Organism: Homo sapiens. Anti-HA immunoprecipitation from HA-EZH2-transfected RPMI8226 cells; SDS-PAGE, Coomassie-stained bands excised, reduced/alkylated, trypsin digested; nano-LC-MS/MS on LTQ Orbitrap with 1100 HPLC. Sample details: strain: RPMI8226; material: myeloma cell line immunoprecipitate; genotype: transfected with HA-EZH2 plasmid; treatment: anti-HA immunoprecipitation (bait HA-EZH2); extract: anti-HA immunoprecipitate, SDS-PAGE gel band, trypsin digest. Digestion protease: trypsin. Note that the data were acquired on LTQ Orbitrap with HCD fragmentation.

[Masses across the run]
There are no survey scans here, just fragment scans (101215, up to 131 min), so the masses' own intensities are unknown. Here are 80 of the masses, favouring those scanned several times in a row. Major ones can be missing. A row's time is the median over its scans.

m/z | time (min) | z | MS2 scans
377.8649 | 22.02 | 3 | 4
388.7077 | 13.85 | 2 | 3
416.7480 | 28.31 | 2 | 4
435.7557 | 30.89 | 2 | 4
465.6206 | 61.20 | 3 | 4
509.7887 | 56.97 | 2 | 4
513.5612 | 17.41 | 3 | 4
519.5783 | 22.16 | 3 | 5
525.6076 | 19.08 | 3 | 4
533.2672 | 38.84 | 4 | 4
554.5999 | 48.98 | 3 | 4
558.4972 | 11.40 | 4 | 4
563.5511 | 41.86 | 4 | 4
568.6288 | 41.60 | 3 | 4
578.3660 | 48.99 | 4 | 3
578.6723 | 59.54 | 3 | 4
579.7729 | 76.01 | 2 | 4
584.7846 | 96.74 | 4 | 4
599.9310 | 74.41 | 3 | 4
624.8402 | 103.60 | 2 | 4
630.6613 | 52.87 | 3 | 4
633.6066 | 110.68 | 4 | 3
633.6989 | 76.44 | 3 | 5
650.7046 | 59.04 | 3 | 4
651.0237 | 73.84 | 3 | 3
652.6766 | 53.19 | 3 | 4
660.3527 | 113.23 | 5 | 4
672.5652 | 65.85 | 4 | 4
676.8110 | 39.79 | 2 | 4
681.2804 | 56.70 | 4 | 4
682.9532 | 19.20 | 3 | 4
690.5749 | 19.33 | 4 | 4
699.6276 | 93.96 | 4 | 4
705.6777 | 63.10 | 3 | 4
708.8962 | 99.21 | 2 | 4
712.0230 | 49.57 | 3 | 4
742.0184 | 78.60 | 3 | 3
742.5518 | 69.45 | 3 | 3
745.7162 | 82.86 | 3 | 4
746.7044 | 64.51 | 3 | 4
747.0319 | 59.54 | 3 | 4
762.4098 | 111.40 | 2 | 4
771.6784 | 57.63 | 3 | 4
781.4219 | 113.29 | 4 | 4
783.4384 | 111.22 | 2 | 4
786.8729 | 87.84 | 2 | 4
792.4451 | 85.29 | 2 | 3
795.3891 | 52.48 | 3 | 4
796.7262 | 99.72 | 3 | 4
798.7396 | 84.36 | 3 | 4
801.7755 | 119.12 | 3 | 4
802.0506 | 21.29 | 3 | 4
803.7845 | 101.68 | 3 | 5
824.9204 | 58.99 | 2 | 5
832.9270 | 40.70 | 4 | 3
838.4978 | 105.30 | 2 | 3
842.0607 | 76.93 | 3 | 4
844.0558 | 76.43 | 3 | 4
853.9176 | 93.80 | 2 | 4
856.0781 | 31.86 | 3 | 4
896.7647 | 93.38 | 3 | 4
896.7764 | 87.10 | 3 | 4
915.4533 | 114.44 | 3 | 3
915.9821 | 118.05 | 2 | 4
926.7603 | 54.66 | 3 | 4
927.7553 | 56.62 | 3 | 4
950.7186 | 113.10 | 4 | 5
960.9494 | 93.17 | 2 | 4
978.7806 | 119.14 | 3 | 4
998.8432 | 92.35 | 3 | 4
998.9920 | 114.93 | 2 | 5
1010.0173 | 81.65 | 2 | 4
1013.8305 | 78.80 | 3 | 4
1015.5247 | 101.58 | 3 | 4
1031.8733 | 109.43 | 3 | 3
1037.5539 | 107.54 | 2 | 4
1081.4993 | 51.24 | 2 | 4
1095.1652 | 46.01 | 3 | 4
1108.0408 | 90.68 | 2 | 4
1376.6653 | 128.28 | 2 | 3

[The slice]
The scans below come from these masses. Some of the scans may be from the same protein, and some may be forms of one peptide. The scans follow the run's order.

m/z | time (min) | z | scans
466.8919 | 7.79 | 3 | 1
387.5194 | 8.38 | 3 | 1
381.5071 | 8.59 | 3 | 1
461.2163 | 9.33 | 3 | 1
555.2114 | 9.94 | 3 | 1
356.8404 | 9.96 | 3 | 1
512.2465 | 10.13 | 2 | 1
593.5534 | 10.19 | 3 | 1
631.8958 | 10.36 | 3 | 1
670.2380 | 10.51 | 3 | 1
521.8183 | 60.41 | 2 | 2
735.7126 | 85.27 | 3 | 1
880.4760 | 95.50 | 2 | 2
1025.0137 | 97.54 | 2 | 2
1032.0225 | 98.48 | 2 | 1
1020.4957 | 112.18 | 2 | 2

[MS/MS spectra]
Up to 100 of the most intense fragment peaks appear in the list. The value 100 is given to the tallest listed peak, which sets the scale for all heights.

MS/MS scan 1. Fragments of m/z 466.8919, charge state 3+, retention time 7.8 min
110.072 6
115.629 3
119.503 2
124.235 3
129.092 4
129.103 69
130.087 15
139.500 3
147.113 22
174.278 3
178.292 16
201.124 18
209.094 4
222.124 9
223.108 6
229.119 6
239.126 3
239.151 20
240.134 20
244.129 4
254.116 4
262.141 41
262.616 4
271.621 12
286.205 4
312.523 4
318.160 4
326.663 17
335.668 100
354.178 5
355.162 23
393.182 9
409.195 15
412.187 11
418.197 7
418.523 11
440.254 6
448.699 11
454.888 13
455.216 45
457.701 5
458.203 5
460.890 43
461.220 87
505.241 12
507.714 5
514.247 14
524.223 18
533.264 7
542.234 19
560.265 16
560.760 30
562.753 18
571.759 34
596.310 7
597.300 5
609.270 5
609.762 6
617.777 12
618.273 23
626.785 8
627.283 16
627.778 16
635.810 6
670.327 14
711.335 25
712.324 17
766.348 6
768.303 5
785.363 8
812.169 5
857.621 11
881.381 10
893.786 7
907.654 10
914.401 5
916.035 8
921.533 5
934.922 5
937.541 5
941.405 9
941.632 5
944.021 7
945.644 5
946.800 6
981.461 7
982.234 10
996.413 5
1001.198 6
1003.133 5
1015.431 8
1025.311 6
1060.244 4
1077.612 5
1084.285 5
Assigned peaks: imm(H) at 110.072, y1-H2O at 129.103, y1-NH3 at 130.087, y1 at 147.113, internal DL-CO at 201.124, internal DL at 229.119, b2-H2O at 239.151, b2-NH3 at 240.134, y2-H2O at 244.129, y2 at 262.141, y5-H2O^2+ at 326.663, y5^2+ at 335.668, b3-H2O at 354.178, b3-NH3 at 355.162, y6^2+ at 393.182, internal DHR at 409.195, y7-H2O^2+ at 448.699, y7^2+ at 457.701, y7^2+ isotope at 458.203, p-H2O^3+ at 460.890, p-NH3^3+ at 461.220, y8-H2O^2+ at 505.241, y8^2+ at 514.247, internal DHRD at 524.223, y4 at 533.264, b9-H2O^2+ at 560.265, b9-NH3^2+ at 560.760, y9-H2O^2+ at 562.753, y9^2+ at 571.759, b5-H2O at 596.310, b5-NH3 at 597.300, b10-H2O^2+ at 617.777, b10-NH3^2+ at 618.273, b10^2+ at 626.785, y10^2+ at 635.810, y5 at 670.327, b6-H2O at 711.335, b6-NH3 at 712.324, y6 at 785.363, y7 at 914.401
Match: QKDLEDHRDDK (very strong, 99%)

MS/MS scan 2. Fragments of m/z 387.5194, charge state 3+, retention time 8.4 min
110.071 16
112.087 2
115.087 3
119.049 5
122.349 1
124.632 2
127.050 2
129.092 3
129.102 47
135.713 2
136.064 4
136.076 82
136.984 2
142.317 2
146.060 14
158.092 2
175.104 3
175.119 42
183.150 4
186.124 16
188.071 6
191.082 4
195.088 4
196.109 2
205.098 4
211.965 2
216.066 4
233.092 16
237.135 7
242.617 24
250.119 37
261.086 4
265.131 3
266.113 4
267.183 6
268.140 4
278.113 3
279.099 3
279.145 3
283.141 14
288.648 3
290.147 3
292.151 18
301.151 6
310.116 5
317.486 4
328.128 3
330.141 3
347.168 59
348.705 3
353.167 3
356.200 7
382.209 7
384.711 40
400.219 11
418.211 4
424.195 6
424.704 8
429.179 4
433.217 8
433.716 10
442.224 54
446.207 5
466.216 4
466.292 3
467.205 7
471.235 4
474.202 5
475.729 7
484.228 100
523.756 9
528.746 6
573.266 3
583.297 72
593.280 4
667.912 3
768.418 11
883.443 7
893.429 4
Assigned peaks: imm(H) at 110.071, imm(R-NH3) at 112.087, imm(Y) at 136.076, y1-NH3 at 158.092, y1 at 175.119, internal GK at 186.124, internal HG at 195.088, internal VH at 237.135, y4^2+ at 242.617, a2 at 250.119, b2-NH3 at 261.086, b2 at 278.113, internal YD at 279.099, y2 at 290.147, y5^2+ at 292.151, internal DGK at 301.151, internal HGD at 310.116, y3-NH3 at 330.141, y3 at 347.168, y6^2+ at 356.200, y7^2+ at 384.711, internal DGKV at 400.219, y8-H2O^2+ at 433.217, y8^2+ at 442.224, y4-H2O at 466.216, y4-NH3 at 467.205, y4 at 484.228, y9^2+ at 523.756, y5 at 583.297, y7 at 768.418, y8 at 883.443
Match: NYDGKVHGDR (very strong, 99%)

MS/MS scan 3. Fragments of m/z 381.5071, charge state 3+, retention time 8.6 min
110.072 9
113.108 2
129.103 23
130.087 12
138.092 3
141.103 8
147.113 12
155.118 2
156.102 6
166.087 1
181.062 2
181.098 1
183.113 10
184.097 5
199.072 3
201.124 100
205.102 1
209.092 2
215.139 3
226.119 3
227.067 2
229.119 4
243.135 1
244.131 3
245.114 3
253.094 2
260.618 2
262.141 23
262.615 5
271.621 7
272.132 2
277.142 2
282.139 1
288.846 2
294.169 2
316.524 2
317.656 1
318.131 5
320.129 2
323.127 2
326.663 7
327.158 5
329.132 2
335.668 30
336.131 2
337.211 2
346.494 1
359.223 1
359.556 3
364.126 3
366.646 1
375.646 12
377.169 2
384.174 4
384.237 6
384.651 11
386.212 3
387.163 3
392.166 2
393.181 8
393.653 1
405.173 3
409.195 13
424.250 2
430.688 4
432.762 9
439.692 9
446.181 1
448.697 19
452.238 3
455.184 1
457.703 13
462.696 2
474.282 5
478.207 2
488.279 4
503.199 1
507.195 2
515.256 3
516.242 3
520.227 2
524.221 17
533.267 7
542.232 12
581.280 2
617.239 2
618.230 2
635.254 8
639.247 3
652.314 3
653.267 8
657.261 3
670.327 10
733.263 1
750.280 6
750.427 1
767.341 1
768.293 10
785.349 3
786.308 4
Compared with scan 1, the neutral mass is about 256.15 Da lighter. Recurring here: that scan's y1, y2, y4, y5, y5^2+, y6, y6^2+ and y7^2+.
Assigned peaks: imm(H) at 110.072, y1-H2O at 129.103, y1-NH3 at 130.087, y1 at 147.113, a2 at 201.124, internal LE-CO at 215.139, b2 at 229.119, internal LE at 243.135, y2-H2O at 244.131, y2-NH3 at 245.114, internal DH at 253.094, y2 at 262.141, internal HR at 294.169, y5-H2O^2+ at 326.663, y5-NH3^2+ at 327.158, y5^2+ at 335.668, y3 at 377.169, y6-H2O^2+ at 384.174, internal RDD at 387.163, y6^2+ at 393.181, internal DHR at 409.195, y7-H2O^2+ at 448.697, y7^2+ at 457.703, y4-H2O at 515.256, y4-NH3 at 516.242, internal DHRD at 524.221, y4 at 533.267, y5-H2O at 652.314, y5 at 670.327, y6-H2O at 767.341, y6 at 785.349
Match: DLEDHRDDK (very strong, 99%)

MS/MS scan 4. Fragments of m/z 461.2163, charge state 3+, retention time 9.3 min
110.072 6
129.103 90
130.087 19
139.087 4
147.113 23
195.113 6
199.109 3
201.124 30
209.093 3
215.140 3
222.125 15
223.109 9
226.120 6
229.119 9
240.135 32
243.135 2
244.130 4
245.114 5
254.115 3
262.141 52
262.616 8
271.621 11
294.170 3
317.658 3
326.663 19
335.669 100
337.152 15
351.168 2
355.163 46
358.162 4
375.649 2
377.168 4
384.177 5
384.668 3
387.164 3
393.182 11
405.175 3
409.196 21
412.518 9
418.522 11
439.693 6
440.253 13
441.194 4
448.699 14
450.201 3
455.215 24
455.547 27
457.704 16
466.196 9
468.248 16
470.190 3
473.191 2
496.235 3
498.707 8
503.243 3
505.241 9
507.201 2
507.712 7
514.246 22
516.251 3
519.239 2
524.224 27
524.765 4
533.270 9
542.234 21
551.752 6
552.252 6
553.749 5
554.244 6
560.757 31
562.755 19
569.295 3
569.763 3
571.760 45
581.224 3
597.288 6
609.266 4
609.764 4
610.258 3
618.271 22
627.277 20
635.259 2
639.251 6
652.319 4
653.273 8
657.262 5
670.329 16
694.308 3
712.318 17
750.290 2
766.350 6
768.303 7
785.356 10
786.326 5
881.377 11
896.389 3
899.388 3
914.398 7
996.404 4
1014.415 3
Relative to scan 1, this peptide measures about 17.03 Da lighter. Shared peaks include that scan's y5, y5^2+, y6, y6^2+, y7, y7^2+, y8^2+ and y9^2+. Shifted by that mass, divided by the ion's charge: that scan's b10^2+ to 618.271.
Assigned peaks: imm(H) at 110.072, y1-H2O at 129.103, y1-NH3 at 130.087, y1 at 147.113, internal DL-CO at 201.124, internal LE-CO at 215.140, b2-H2O at 222.125, b2-NH3 at 223.109, internal DL at 229.119, b2 at 240.135, internal LE at 243.135, y2-H2O at 244.130, y2-NH3 at 245.114, y2 at 262.141, internal HR at 294.170, y5-H2O^2+ at 326.663, y5^2+ at 335.669, b3-H2O at 337.152, b3 at 355.163, internal DLE at 358.162, y3 at 377.168, y6-H2O^2+ at 384.177, y6-NH3^2+ at 384.668, internal RDD at 387.164, y6^2+ at 393.182, internal DHR at 409.196, a4 at 440.253, y7-H2O^2+ at 448.699, p-H2O^3+ at 455.215, p-NH3^3+ at 455.547, y7^2+ at 457.704, b4 at 468.248, internal DLED at 473.191, b8^2+ at 503.243, y8-H2O^2+ at 505.241, y8^2+ at 514.246, internal DHRD at 524.224, y4 at 533.270, b9-H2O^2+ at 551.752, b9-H2O^2+ isotope at 552.252, b9^2+ at 560.757, y9-H2O^2+ at 562.755, a5 at 569.295, y9^2+ at 571.760, b5 at 597.288, b10-H2O^2+ at 609.266, b10-H2O^2+ isotope at 609.764, b10^2+ at 618.271, y5-H2O at 652.319, y5 at 670.329, b6-H2O at 694.308, b6 at 712.318, y6 at 785.356, y7-H2O at 896.389, y7 at 914.398
Match: (-17.03)-QKDLEDHRDDK (very strong, 99%)

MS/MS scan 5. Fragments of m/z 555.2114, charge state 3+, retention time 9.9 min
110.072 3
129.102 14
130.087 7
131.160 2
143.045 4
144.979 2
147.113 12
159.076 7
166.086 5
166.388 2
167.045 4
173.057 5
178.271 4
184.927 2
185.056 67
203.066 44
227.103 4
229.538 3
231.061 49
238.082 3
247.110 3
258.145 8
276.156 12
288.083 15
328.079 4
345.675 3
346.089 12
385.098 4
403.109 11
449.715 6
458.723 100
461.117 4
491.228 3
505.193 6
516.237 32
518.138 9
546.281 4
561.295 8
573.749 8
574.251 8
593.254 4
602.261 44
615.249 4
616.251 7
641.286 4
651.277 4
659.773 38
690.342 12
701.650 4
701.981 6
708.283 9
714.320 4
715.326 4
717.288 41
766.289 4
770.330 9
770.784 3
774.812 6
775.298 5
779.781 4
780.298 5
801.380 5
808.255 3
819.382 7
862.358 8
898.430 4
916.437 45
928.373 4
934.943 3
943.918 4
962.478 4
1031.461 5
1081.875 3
Assigned peaks: y1-H2O at 129.102, y1-NH3 at 130.087, y1 at 147.113, internal DG at 173.057, a2 at 203.066, internal PE at 227.103, b2 at 231.061, y2-H2O at 258.145, y2 at 276.156, internal DDG at 288.083, b3-H2O at 328.079, y5^2+ at 345.675, b3 at 346.089, internal DDDG at 403.109, y7-H2O^2+ at 449.715, y7^2+ at 458.723, b4 at 461.117, y8^2+ at 516.237, b5 at 518.138, y4 at 561.295, y9^2+ at 573.749, y9^2+ isotope at 574.251, y10-H2O^2+ at 593.254, y10^2+ at 602.261, internal PEERE at 641.286, y11^2+ at 659.773, y5 at 690.342, y12-H2O^2+ at 708.283, y12^2+ at 717.288, y13-NH3^2+ at 766.289, internal PEEREE at 770.330, y6-H2O at 801.380, y6 at 819.382, y7-H2O at 898.430, y7 at 916.437, y8 at 1031.461
Match: DDDDGDDPEEREEK (very strong, 99%)

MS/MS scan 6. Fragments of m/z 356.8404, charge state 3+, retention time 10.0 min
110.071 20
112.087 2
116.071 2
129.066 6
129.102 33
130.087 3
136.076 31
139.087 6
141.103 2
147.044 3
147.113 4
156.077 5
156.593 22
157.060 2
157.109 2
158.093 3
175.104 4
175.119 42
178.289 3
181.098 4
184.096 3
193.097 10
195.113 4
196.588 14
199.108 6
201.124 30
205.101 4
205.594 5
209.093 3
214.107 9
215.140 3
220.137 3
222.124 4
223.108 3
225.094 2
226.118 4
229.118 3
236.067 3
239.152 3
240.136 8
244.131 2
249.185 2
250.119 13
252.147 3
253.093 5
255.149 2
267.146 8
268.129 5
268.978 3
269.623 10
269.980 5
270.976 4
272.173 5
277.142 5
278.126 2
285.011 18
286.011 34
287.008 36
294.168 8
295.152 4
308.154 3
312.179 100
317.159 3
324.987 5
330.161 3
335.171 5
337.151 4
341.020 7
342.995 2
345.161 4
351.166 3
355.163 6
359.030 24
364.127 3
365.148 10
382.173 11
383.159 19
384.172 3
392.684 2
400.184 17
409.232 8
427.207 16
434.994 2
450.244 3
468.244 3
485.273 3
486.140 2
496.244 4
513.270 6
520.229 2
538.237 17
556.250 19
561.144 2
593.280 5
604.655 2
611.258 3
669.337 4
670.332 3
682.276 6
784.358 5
Assigned peaks: imm(H) at 110.071, imm(R-NH3) at 112.087, a1 at 129.066, y2^2+ at 156.593, b1 at 157.060, y1-H2O at 157.109, y1-NH3 at 158.093, y1 at 175.119, internal DL-CO at 201.124, y3-H2O^2+ at 205.101, y3-NH3^2+ at 205.594, y3^2+ at 214.107, internal DL at 229.118, internal KD at 244.131, internal DH at 253.093, b2-H2O at 267.146, b2-NH3 at 268.129, y4-H2O^2+ at 269.623, y2-H2O at 294.168, y2-NH3 at 295.152, y2 at 312.179, y5^2+ at 335.171, p-NH3^3+ at 351.166, b3-H2O at 382.173, b3-NH3 at 383.159, y6-NH3^2+ at 384.172, y6^2+ at 392.684, b3 at 400.184, y3 at 427.207, a4 at 485.273, b4-NH3 at 496.244, b4 at 513.270, y4-H2O at 538.237, y4 at 556.250, y5 at 669.337, y6 at 784.358
Match: (+27.99)-QKDLEDHR (strong, 85%) / something else (very weak, 15%)

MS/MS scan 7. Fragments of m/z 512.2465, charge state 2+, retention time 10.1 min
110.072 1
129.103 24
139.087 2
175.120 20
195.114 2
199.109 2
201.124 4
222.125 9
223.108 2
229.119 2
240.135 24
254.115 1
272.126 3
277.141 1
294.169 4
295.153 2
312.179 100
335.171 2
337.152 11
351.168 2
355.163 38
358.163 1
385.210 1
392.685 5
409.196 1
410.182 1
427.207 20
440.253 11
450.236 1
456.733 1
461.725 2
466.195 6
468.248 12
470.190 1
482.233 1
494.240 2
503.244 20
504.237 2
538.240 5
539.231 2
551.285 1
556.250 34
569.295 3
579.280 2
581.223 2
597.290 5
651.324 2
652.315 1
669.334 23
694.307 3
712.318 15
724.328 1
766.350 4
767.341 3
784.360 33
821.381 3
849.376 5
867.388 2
Against scan 4, the neutral mass is about 358.15 Da lighter. Shared peaks include that scan's b2, b3, b4, b5 and b6. Shifted by that mass, divided by the ion's charge: scan 4's y4 to 175.120 (y1 here), y5 to 312.179 (y2 here), y6 to 427.207 (y3 here), y7 to 556.250 (y4 here), y8^2+ to 335.171 (y5^2+ here).
Assigned peaks: imm(H) at 110.072, y1 at 175.120, internal DL-CO at 201.124, b2-H2O at 222.125, b2-NH3 at 223.108, internal DL at 229.119, b2 at 240.135, y2-H2O at 294.169, y2-NH3 at 295.153, y2 at 312.179, y5^2+ at 335.171, b3-H2O at 337.152, b3 at 355.163, internal DLE at 358.163, y6^2+ at 392.685, y3-H2O at 409.196, y3-NH3 at 410.182, y3 at 427.207, a4 at 440.253, b4-H2O at 450.236, y7^2+ at 456.733, b4 at 468.248, p-H2O^2+ at 503.244, y4-H2O at 538.240, y4 at 556.250, a5 at 569.295, b5-H2O at 579.280, b5 at 597.290, y5-H2O at 651.324, y5 at 669.334, b6-H2O at 694.307, b6 at 712.318, y6-H2O at 766.350, y6-NH3 at 767.341, y6 at 784.360, a7 at 821.381, b7 at 849.376
Match: (-17.03)-QKDLEDHR (very strong, 99%)

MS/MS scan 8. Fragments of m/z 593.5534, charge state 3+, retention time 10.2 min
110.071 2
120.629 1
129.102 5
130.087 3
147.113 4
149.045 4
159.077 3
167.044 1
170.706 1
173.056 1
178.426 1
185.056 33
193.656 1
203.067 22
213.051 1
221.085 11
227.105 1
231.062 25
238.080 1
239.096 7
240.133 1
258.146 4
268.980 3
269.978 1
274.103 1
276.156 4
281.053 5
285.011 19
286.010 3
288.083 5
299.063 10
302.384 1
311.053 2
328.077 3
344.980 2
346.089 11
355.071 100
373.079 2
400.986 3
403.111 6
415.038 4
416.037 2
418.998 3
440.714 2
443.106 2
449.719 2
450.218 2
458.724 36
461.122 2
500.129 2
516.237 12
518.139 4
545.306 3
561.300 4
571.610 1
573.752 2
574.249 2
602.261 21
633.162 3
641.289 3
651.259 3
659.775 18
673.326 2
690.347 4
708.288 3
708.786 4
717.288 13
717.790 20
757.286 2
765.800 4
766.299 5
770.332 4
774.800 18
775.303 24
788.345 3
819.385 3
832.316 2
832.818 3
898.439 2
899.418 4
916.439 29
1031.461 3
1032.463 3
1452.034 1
Relative to scan 5, this peptide measures about 115.03 Da heavier. Recurring here: scan 5's y7, y7^2+, y8, y8^2+, y9^2+, y10^2+, y11^2+ and y12^2+. Shifted by that mass: scan 5's b5 to 633.162 (b6 here).
Assigned peaks: y1-H2O at 129.102, y1-NH3 at 130.087, y1 at 147.113, internal DG at 173.056, a2 at 203.067, b2-H2O at 213.051, internal PE at 227.105, b2 at 231.062, y2-H2O at 258.146, y2 at 276.156, internal DDG at 288.083, b3-H2O at 328.077, b3 at 346.089, internal DDDG at 403.111, b4-H2O at 443.106, y7-H2O^2+ at 449.719, y7^2+ at 458.724, y8^2+ at 516.237, y4 at 561.300, y9^2+ at 573.752, y9^2+ isotope at 574.249, y10^2+ at 602.261, b6 at 633.162, internal PEERE at 641.289, y11-NH3^2+ at 651.259, y11^2+ at 659.775, y5 at 690.347, y12-H2O^2+ at 708.288, y12-H2O^2+ isotope at 708.786, y12^2+ at 717.288, y12^2+ isotope at 717.790, y13-H2O^2+ at 765.800, y13-H2O^2+ isotope at 766.299, internal PEEREE at 770.332, y13^2+ at 774.800, y13^2+ isotope at 775.303, y6 at 819.385, y14^2+ at 832.316, y14^2+ isotope at 832.818, y7-NH3 at 899.418, y7 at 916.439, y8 at 1031.461, y8 isotope at 1032.463
Match: DDDDDGDDPEEREEK (very strong, 99%)

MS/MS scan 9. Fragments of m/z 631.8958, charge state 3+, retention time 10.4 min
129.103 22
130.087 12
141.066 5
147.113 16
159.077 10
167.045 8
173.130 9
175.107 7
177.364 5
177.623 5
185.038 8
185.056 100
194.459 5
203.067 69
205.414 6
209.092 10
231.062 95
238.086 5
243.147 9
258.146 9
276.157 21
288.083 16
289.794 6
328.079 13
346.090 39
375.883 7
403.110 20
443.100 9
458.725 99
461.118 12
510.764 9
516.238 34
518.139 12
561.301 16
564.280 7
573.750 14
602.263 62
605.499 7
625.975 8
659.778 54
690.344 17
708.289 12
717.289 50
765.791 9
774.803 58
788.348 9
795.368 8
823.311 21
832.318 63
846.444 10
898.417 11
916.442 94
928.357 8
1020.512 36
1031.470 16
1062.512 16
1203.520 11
Against scan 8, this peptide measures about 115.03 Da heavier. Shared peaks include that scan's y8, y8^2+, y9^2+, y10^2+, y11^2+, y12^2+, y13^2+ and y14^2+.
Assigned peaks: y1-H2O at 129.103, y1-NH3 at 130.087, y1 at 147.113, a2 at 203.067, b2 at 231.062, y2-H2O at 258.146, y2 at 276.157, internal DDG at 288.083, b3-H2O at 328.079, b3 at 346.090, internal DDDG at 403.110, y7^2+ at 458.725, b4 at 461.118, y8^2+ at 516.238, y4 at 561.301, y9^2+ at 573.750, y10^2+ at 602.263, y11^2+ at 659.778, y5 at 690.344, y12-H2O^2+ at 708.289, y12^2+ at 717.289, y13^2+ at 774.803, y14-H2O^2+ at 823.311, y14^2+ at 832.318, y7 at 916.442, y8 at 1031.470, y10 at 1203.520
Match: DDDDDDGDDPEEREEK (very strong, 99%)

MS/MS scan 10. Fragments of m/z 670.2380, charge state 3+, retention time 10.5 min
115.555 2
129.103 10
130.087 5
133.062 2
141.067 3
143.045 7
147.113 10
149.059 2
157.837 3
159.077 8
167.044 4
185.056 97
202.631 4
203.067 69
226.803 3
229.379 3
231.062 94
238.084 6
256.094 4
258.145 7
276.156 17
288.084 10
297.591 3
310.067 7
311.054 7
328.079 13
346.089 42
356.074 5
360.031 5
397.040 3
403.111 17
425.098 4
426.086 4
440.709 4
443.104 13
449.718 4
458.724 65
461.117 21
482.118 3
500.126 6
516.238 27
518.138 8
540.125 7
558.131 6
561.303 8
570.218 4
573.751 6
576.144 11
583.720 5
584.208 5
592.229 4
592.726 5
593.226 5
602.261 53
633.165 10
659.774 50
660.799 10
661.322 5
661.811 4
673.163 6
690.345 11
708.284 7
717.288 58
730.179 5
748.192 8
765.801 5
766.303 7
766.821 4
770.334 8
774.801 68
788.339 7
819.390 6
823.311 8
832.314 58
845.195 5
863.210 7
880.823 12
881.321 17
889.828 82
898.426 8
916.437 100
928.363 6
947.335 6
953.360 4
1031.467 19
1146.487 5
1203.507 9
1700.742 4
Against scan 9, this peptide measures about 115.03 Da heavier. The peaks in common include scan 9's y8^2+, y9^2+, y10, y10^2+, y11^2+, y12^2+, y13^2+ and y14^2+.
Assigned peaks: y1-H2O at 129.103, y1-NH3 at 130.087, y1 at 147.113, a2 at 203.067, b2 at 231.062, y2-H2O at 258.145, y2 at 276.156, internal DDG at 288.084, b3-H2O at 328.079, b3 at 346.089, internal DDDG at 403.111, b4-H2O at 443.104, y7-H2O^2+ at 449.718, y7^2+ at 458.724, b4 at 461.117, y8^2+ at 516.238, b5-H2O at 558.131, y4 at 561.303, y9^2+ at 573.751, b5 at 576.144, y10^2+ at 602.261, y11^2+ at 659.774, b6-H2O at 673.163, y5 at 690.345, y12-H2O^2+ at 708.284, y12^2+ at 717.288, y13-H2O^2+ at 765.801, y13-H2O^2+ isotope at 766.303, internal PEEREE at 770.334, y13^2+ at 774.801, y6 at 819.390, y14-H2O^2+ at 823.311, y14^2+ at 832.314, y15-H2O^2+ at 880.823, y15-NH3^2+ at 881.321, y15^2+ at 889.828, y7-H2O at 898.426, y7 at 916.437, y16^2+ at 947.335, y8 at 1031.467, y9 at 1146.487, y10 at 1203.507
Match: DDDDDDDGDDPEEREEK (very strong, 99%)

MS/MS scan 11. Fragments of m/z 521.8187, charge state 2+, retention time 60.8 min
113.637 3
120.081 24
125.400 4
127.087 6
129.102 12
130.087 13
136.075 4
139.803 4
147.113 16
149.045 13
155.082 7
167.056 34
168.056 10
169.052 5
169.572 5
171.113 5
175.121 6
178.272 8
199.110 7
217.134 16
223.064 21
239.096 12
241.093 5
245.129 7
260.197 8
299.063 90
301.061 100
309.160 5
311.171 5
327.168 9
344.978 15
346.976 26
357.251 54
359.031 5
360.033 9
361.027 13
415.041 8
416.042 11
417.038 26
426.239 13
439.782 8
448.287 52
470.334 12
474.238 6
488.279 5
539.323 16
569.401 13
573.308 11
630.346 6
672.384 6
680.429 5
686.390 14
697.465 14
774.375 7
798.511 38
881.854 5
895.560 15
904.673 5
Assigned peaks: imm(F) at 120.081, y1-H2O at 129.102, y1-NH3 at 130.087, y1 at 147.113, a2 at 217.134, b2 at 245.129, y2 at 260.197, internal PTQ at 327.168, y3 at 357.251, internal PTQV at 426.239, y8^2+ at 448.287, y4 at 470.334, b4 at 474.238, internal PTQVI at 539.323, y5 at 569.401, b5 at 573.308, y6-NH3 at 680.429, b6 at 686.390, y6 at 697.465, y7 at 798.511, y8 at 895.560
Match: FPTQVIPLK (very strong, 99%)

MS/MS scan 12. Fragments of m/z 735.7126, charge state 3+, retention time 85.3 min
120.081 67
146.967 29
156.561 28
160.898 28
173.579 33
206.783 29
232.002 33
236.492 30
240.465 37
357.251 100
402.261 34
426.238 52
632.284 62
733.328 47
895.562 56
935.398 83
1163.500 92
Assigned peaks: imm(F) at 120.081, y3 at 357.251, internal PTQV at 426.238, b5 at 632.284, b6 at 733.328, y8 at 895.562, b8 at 935.398, b10 at 1163.500
Match: REC(+57.02)SVTSDLDFPTQVIPLK (strong, 90%)

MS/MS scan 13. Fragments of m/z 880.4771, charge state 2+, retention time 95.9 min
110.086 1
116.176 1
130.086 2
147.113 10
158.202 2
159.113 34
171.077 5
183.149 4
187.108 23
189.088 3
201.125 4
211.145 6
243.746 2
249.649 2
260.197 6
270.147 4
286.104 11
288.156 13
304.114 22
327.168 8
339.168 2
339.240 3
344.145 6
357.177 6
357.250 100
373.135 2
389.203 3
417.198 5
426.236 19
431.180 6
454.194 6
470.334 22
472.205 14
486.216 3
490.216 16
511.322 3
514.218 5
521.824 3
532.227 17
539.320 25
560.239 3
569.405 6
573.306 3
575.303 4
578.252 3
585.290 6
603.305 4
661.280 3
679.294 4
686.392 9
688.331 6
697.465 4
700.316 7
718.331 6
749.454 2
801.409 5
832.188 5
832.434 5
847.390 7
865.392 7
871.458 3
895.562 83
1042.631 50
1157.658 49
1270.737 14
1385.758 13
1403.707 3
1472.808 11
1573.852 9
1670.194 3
Relative to scan 12, the neutral mass is about 445.18 Da lighter. Shared peaks include scan 12's y3 and y8. Shifted by that mass: scan 12's b5 to 187.108 (b2 here), b6 to 288.156 (b3 here), b8 to 490.216 (b5 here), b10 to 718.331 (b7 here).
Assigned peaks: y1-NH3 at 130.086, y1 at 147.113, a2 at 159.113, internal TS-H2O at 171.077, internal IP-CO at 183.149, b2 at 187.108, internal TS at 189.088, internal VT at 201.125, internal IP at 211.145, y2 at 260.197, b3-H2O at 270.147, internal TSD-H2O at 286.104, b3 at 288.156, internal TSD at 304.114, internal PTQ at 327.168, y3-H2O at 339.240, internal DLD at 344.145, b4-H2O at 357.177, y3 at 357.250, internal TSDL at 417.198, internal PTQV at 426.236, internal SDLD at 431.180, y4 at 470.334, b5-H2O at 472.205, b5 at 490.216, y9^2+ at 521.824, internal PTQVI at 539.320, y5 at 569.405, a6 at 575.303, b6-H2O at 585.290, b6 at 603.305, y6 at 697.465, b7-H2O at 700.316, b7 at 718.331, b8-H2O at 847.390, b8 at 865.392, y8 at 895.562, y9 at 1042.631, y10 at 1157.658, y11 at 1270.737, y12 at 1385.758, b13 at 1403.707, y13 at 1472.808, y14 at 1573.852
Match: SVTSDLDFPTQVIPLK (very strong, 99%)

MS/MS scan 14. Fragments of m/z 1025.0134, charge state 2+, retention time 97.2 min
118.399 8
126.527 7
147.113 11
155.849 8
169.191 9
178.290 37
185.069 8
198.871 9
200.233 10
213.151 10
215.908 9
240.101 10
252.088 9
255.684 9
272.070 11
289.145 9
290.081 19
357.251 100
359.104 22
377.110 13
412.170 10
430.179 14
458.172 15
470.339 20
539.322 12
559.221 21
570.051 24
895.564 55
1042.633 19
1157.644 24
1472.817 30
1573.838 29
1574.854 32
Compared with scan 13, the neutral mass is about 289.07 Da heavier. The peaks in common include that scan's y1, y3, y4, y8, y9, y10, y13 and y14.
Assigned peaks: y1 at 147.113, b2-H2O at 272.070, b2 at 290.081, y3 at 357.251, b3-H2O at 359.104, b3 at 377.110, b4-H2O at 458.172, y4 at 470.339, internal PTQVI at 539.322, b5-H2O at 559.221, y8 at 895.564, y9 at 1042.633, y10 at 1157.644, y13 at 1472.817, y14 at 1573.838, y14 isotope at 1574.854
Match: EC(+57.02)SVTSDLDFPTQVIPLK (very strong, 99%)

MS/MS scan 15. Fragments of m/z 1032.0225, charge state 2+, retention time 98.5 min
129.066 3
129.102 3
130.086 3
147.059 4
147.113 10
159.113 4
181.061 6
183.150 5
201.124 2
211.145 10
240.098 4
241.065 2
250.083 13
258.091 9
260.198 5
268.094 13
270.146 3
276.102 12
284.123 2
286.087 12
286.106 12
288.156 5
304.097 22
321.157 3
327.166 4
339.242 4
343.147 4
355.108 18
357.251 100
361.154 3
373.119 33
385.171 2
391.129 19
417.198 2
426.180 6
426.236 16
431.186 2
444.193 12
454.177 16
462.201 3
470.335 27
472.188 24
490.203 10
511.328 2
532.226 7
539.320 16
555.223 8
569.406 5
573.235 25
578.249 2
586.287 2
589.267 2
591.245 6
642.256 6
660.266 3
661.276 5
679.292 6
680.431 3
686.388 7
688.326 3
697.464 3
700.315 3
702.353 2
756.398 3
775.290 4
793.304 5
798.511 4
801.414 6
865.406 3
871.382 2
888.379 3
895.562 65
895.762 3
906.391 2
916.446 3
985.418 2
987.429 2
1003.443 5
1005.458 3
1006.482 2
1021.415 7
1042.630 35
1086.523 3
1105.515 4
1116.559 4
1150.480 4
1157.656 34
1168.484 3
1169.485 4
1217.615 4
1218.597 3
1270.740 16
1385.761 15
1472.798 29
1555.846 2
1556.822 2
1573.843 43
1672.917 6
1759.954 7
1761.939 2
Against scan 14, this peptide measures about 14.02 Da heavier. Shared peaks include that scan's y1, y3, y4, y8, y9, y10, y13 and y14. Shifted by that mass: that scan's b2 to 304.097, b3 to 391.129.
Assigned peaks: y1-H2O at 129.102, y1-NH3 at 130.086, y1 at 147.113, internal IP-CO at 183.150, internal VT at 201.124, internal IP at 211.145, y2 at 260.198, internal SVT-H2O at 270.146, a2 at 276.102, b2-H2O at 286.087, internal SVT at 288.156, b2 at 304.097, internal PTQ at 327.166, y3-H2O at 339.242, y3 at 357.251, b3-H2O at 373.119, b3 at 391.129, internal TSDL at 417.198, internal PTQV at 426.236, a4 at 462.201, y4 at 470.335, b4-H2O at 472.188, b4 at 490.203, internal PTQVI at 539.320, y5 at 569.406, b5-H2O at 573.235, b5 at 591.245, b6-H2O at 660.266, y6-NH3 at 680.431, y6 at 697.464, b7-H2O at 775.290, b7 at 793.304, y7 at 798.511, b8-H2O at 888.379, y8 at 895.562, b8 at 906.391, b9 at 1021.415, y9 at 1042.630, b10-H2O at 1150.480, y10 at 1157.656, b10 at 1168.484, b10 isotope at 1169.485, y11 at 1270.740, y12 at 1385.761, y13 at 1472.798, y14-H2O at 1555.846, y14-NH3 at 1556.822, y14 at 1573.843, y15 at 1672.917, y16 at 1759.954
Match: E(+14.02)C(+57.02)SVTSDLDFPTQVIPLK (strong, 90%)

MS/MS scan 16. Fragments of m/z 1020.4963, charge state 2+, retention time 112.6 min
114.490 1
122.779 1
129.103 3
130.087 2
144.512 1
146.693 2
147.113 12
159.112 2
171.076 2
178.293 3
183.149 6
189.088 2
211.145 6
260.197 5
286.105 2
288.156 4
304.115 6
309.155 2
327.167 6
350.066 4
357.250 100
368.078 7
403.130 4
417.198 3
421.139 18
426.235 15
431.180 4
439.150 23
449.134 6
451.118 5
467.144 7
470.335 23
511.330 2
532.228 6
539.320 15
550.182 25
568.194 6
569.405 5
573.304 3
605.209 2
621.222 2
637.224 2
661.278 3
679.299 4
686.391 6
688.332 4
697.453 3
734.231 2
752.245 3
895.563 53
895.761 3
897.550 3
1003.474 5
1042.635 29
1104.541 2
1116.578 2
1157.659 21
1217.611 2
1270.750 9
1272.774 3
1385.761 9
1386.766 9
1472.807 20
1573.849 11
Relative to scan 14, the neutral mass is about 9.03 Da lighter. The peaks in common include scan 14's y1, y3, y4, y8, y9, y10, y13 and y14. Moved by the same mass: that scan's b3 to 368.078.
Assigned peaks: y1-H2O at 129.103, y1-NH3 at 130.087, y1 at 147.113, internal TS-H2O at 171.076, internal IP-CO at 183.149, internal TS at 189.088, internal IP at 211.145, y2 at 260.197, internal TSD-H2O at 286.105, internal SVT at 288.156, internal TSD at 304.115, internal PTQ-H2O at 309.155, internal PTQ at 327.167, b3-H2O at 350.066, y3 at 357.250, b3 at 368.078, internal TSDL at 417.198, internal PTQV at 426.235, internal SDLD at 431.180, a4 at 439.150, b4-H2O at 449.134, b4 at 467.144, y4 at 470.335, internal PTQVI at 539.320, b5-H2O at 550.182, b5 at 568.194, y5 at 569.405, b6-H2O at 637.224, y6 at 697.453, b7-H2O at 752.245, y8 at 895.563, y9 at 1042.635, y10 at 1157.659, y11 at 1270.750, y12 at 1385.761, y12 isotope at 1386.766, y13 at 1472.807, y14 at 1573.849
Match: EC(+47.98)SVTSDLDFPTQVIPLK (strong, 85%) / something else (very weak, 15%)

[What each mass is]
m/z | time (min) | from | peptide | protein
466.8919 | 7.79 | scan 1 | QKDLEDHRDDK | EZH2
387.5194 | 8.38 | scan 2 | NYDGKVHGDR | EZH2
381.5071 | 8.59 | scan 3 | DLEDHRDDK | EZH2
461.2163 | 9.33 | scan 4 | (-17.03)-QKDLEDHRDDK | EZH2
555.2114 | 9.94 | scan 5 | DDDDGDDPEEREEK | EZH2
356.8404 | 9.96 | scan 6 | (+27.99)-QKDLEDHR | EZH2
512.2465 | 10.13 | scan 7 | (-17.03)-QKDLEDHR | EZH2
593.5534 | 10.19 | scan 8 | DDDDDGDDPEEREEK | EZH2
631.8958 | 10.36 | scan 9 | DDDDDDGDDPEEREEK | EZH2
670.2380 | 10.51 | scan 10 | DDDDDDDGDDPEEREEK | EZH2
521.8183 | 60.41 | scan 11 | FPTQVIPLK | EZH2
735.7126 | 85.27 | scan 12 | REC(+57.02)SVTSDLDFPTQVIPLK | EZH2
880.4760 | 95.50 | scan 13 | SVTSDLDFPTQVIPLK | EZH2
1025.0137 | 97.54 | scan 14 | EC(+57.02)SVTSDLDFPTQVIPLK | EZH2
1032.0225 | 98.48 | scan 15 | E(+14.02)C(+57.02)SVTSDLDFPTQVIPLK | EZH2
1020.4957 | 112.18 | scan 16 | EC(+47.98)SVTSDLDFPTQVIPLK | EZH2

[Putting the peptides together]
- Scans 1, 2, 3, 4, 5, 6, 7, 8, 9, 10, 11, 12, 13, 14, 15 and 16: 12 peptides of Histone-lysine N-methyltransferase EZH2 (EZH2, Q15910). These scans cover residues 81-99, 152-161 and 183-210 of its 746 residues.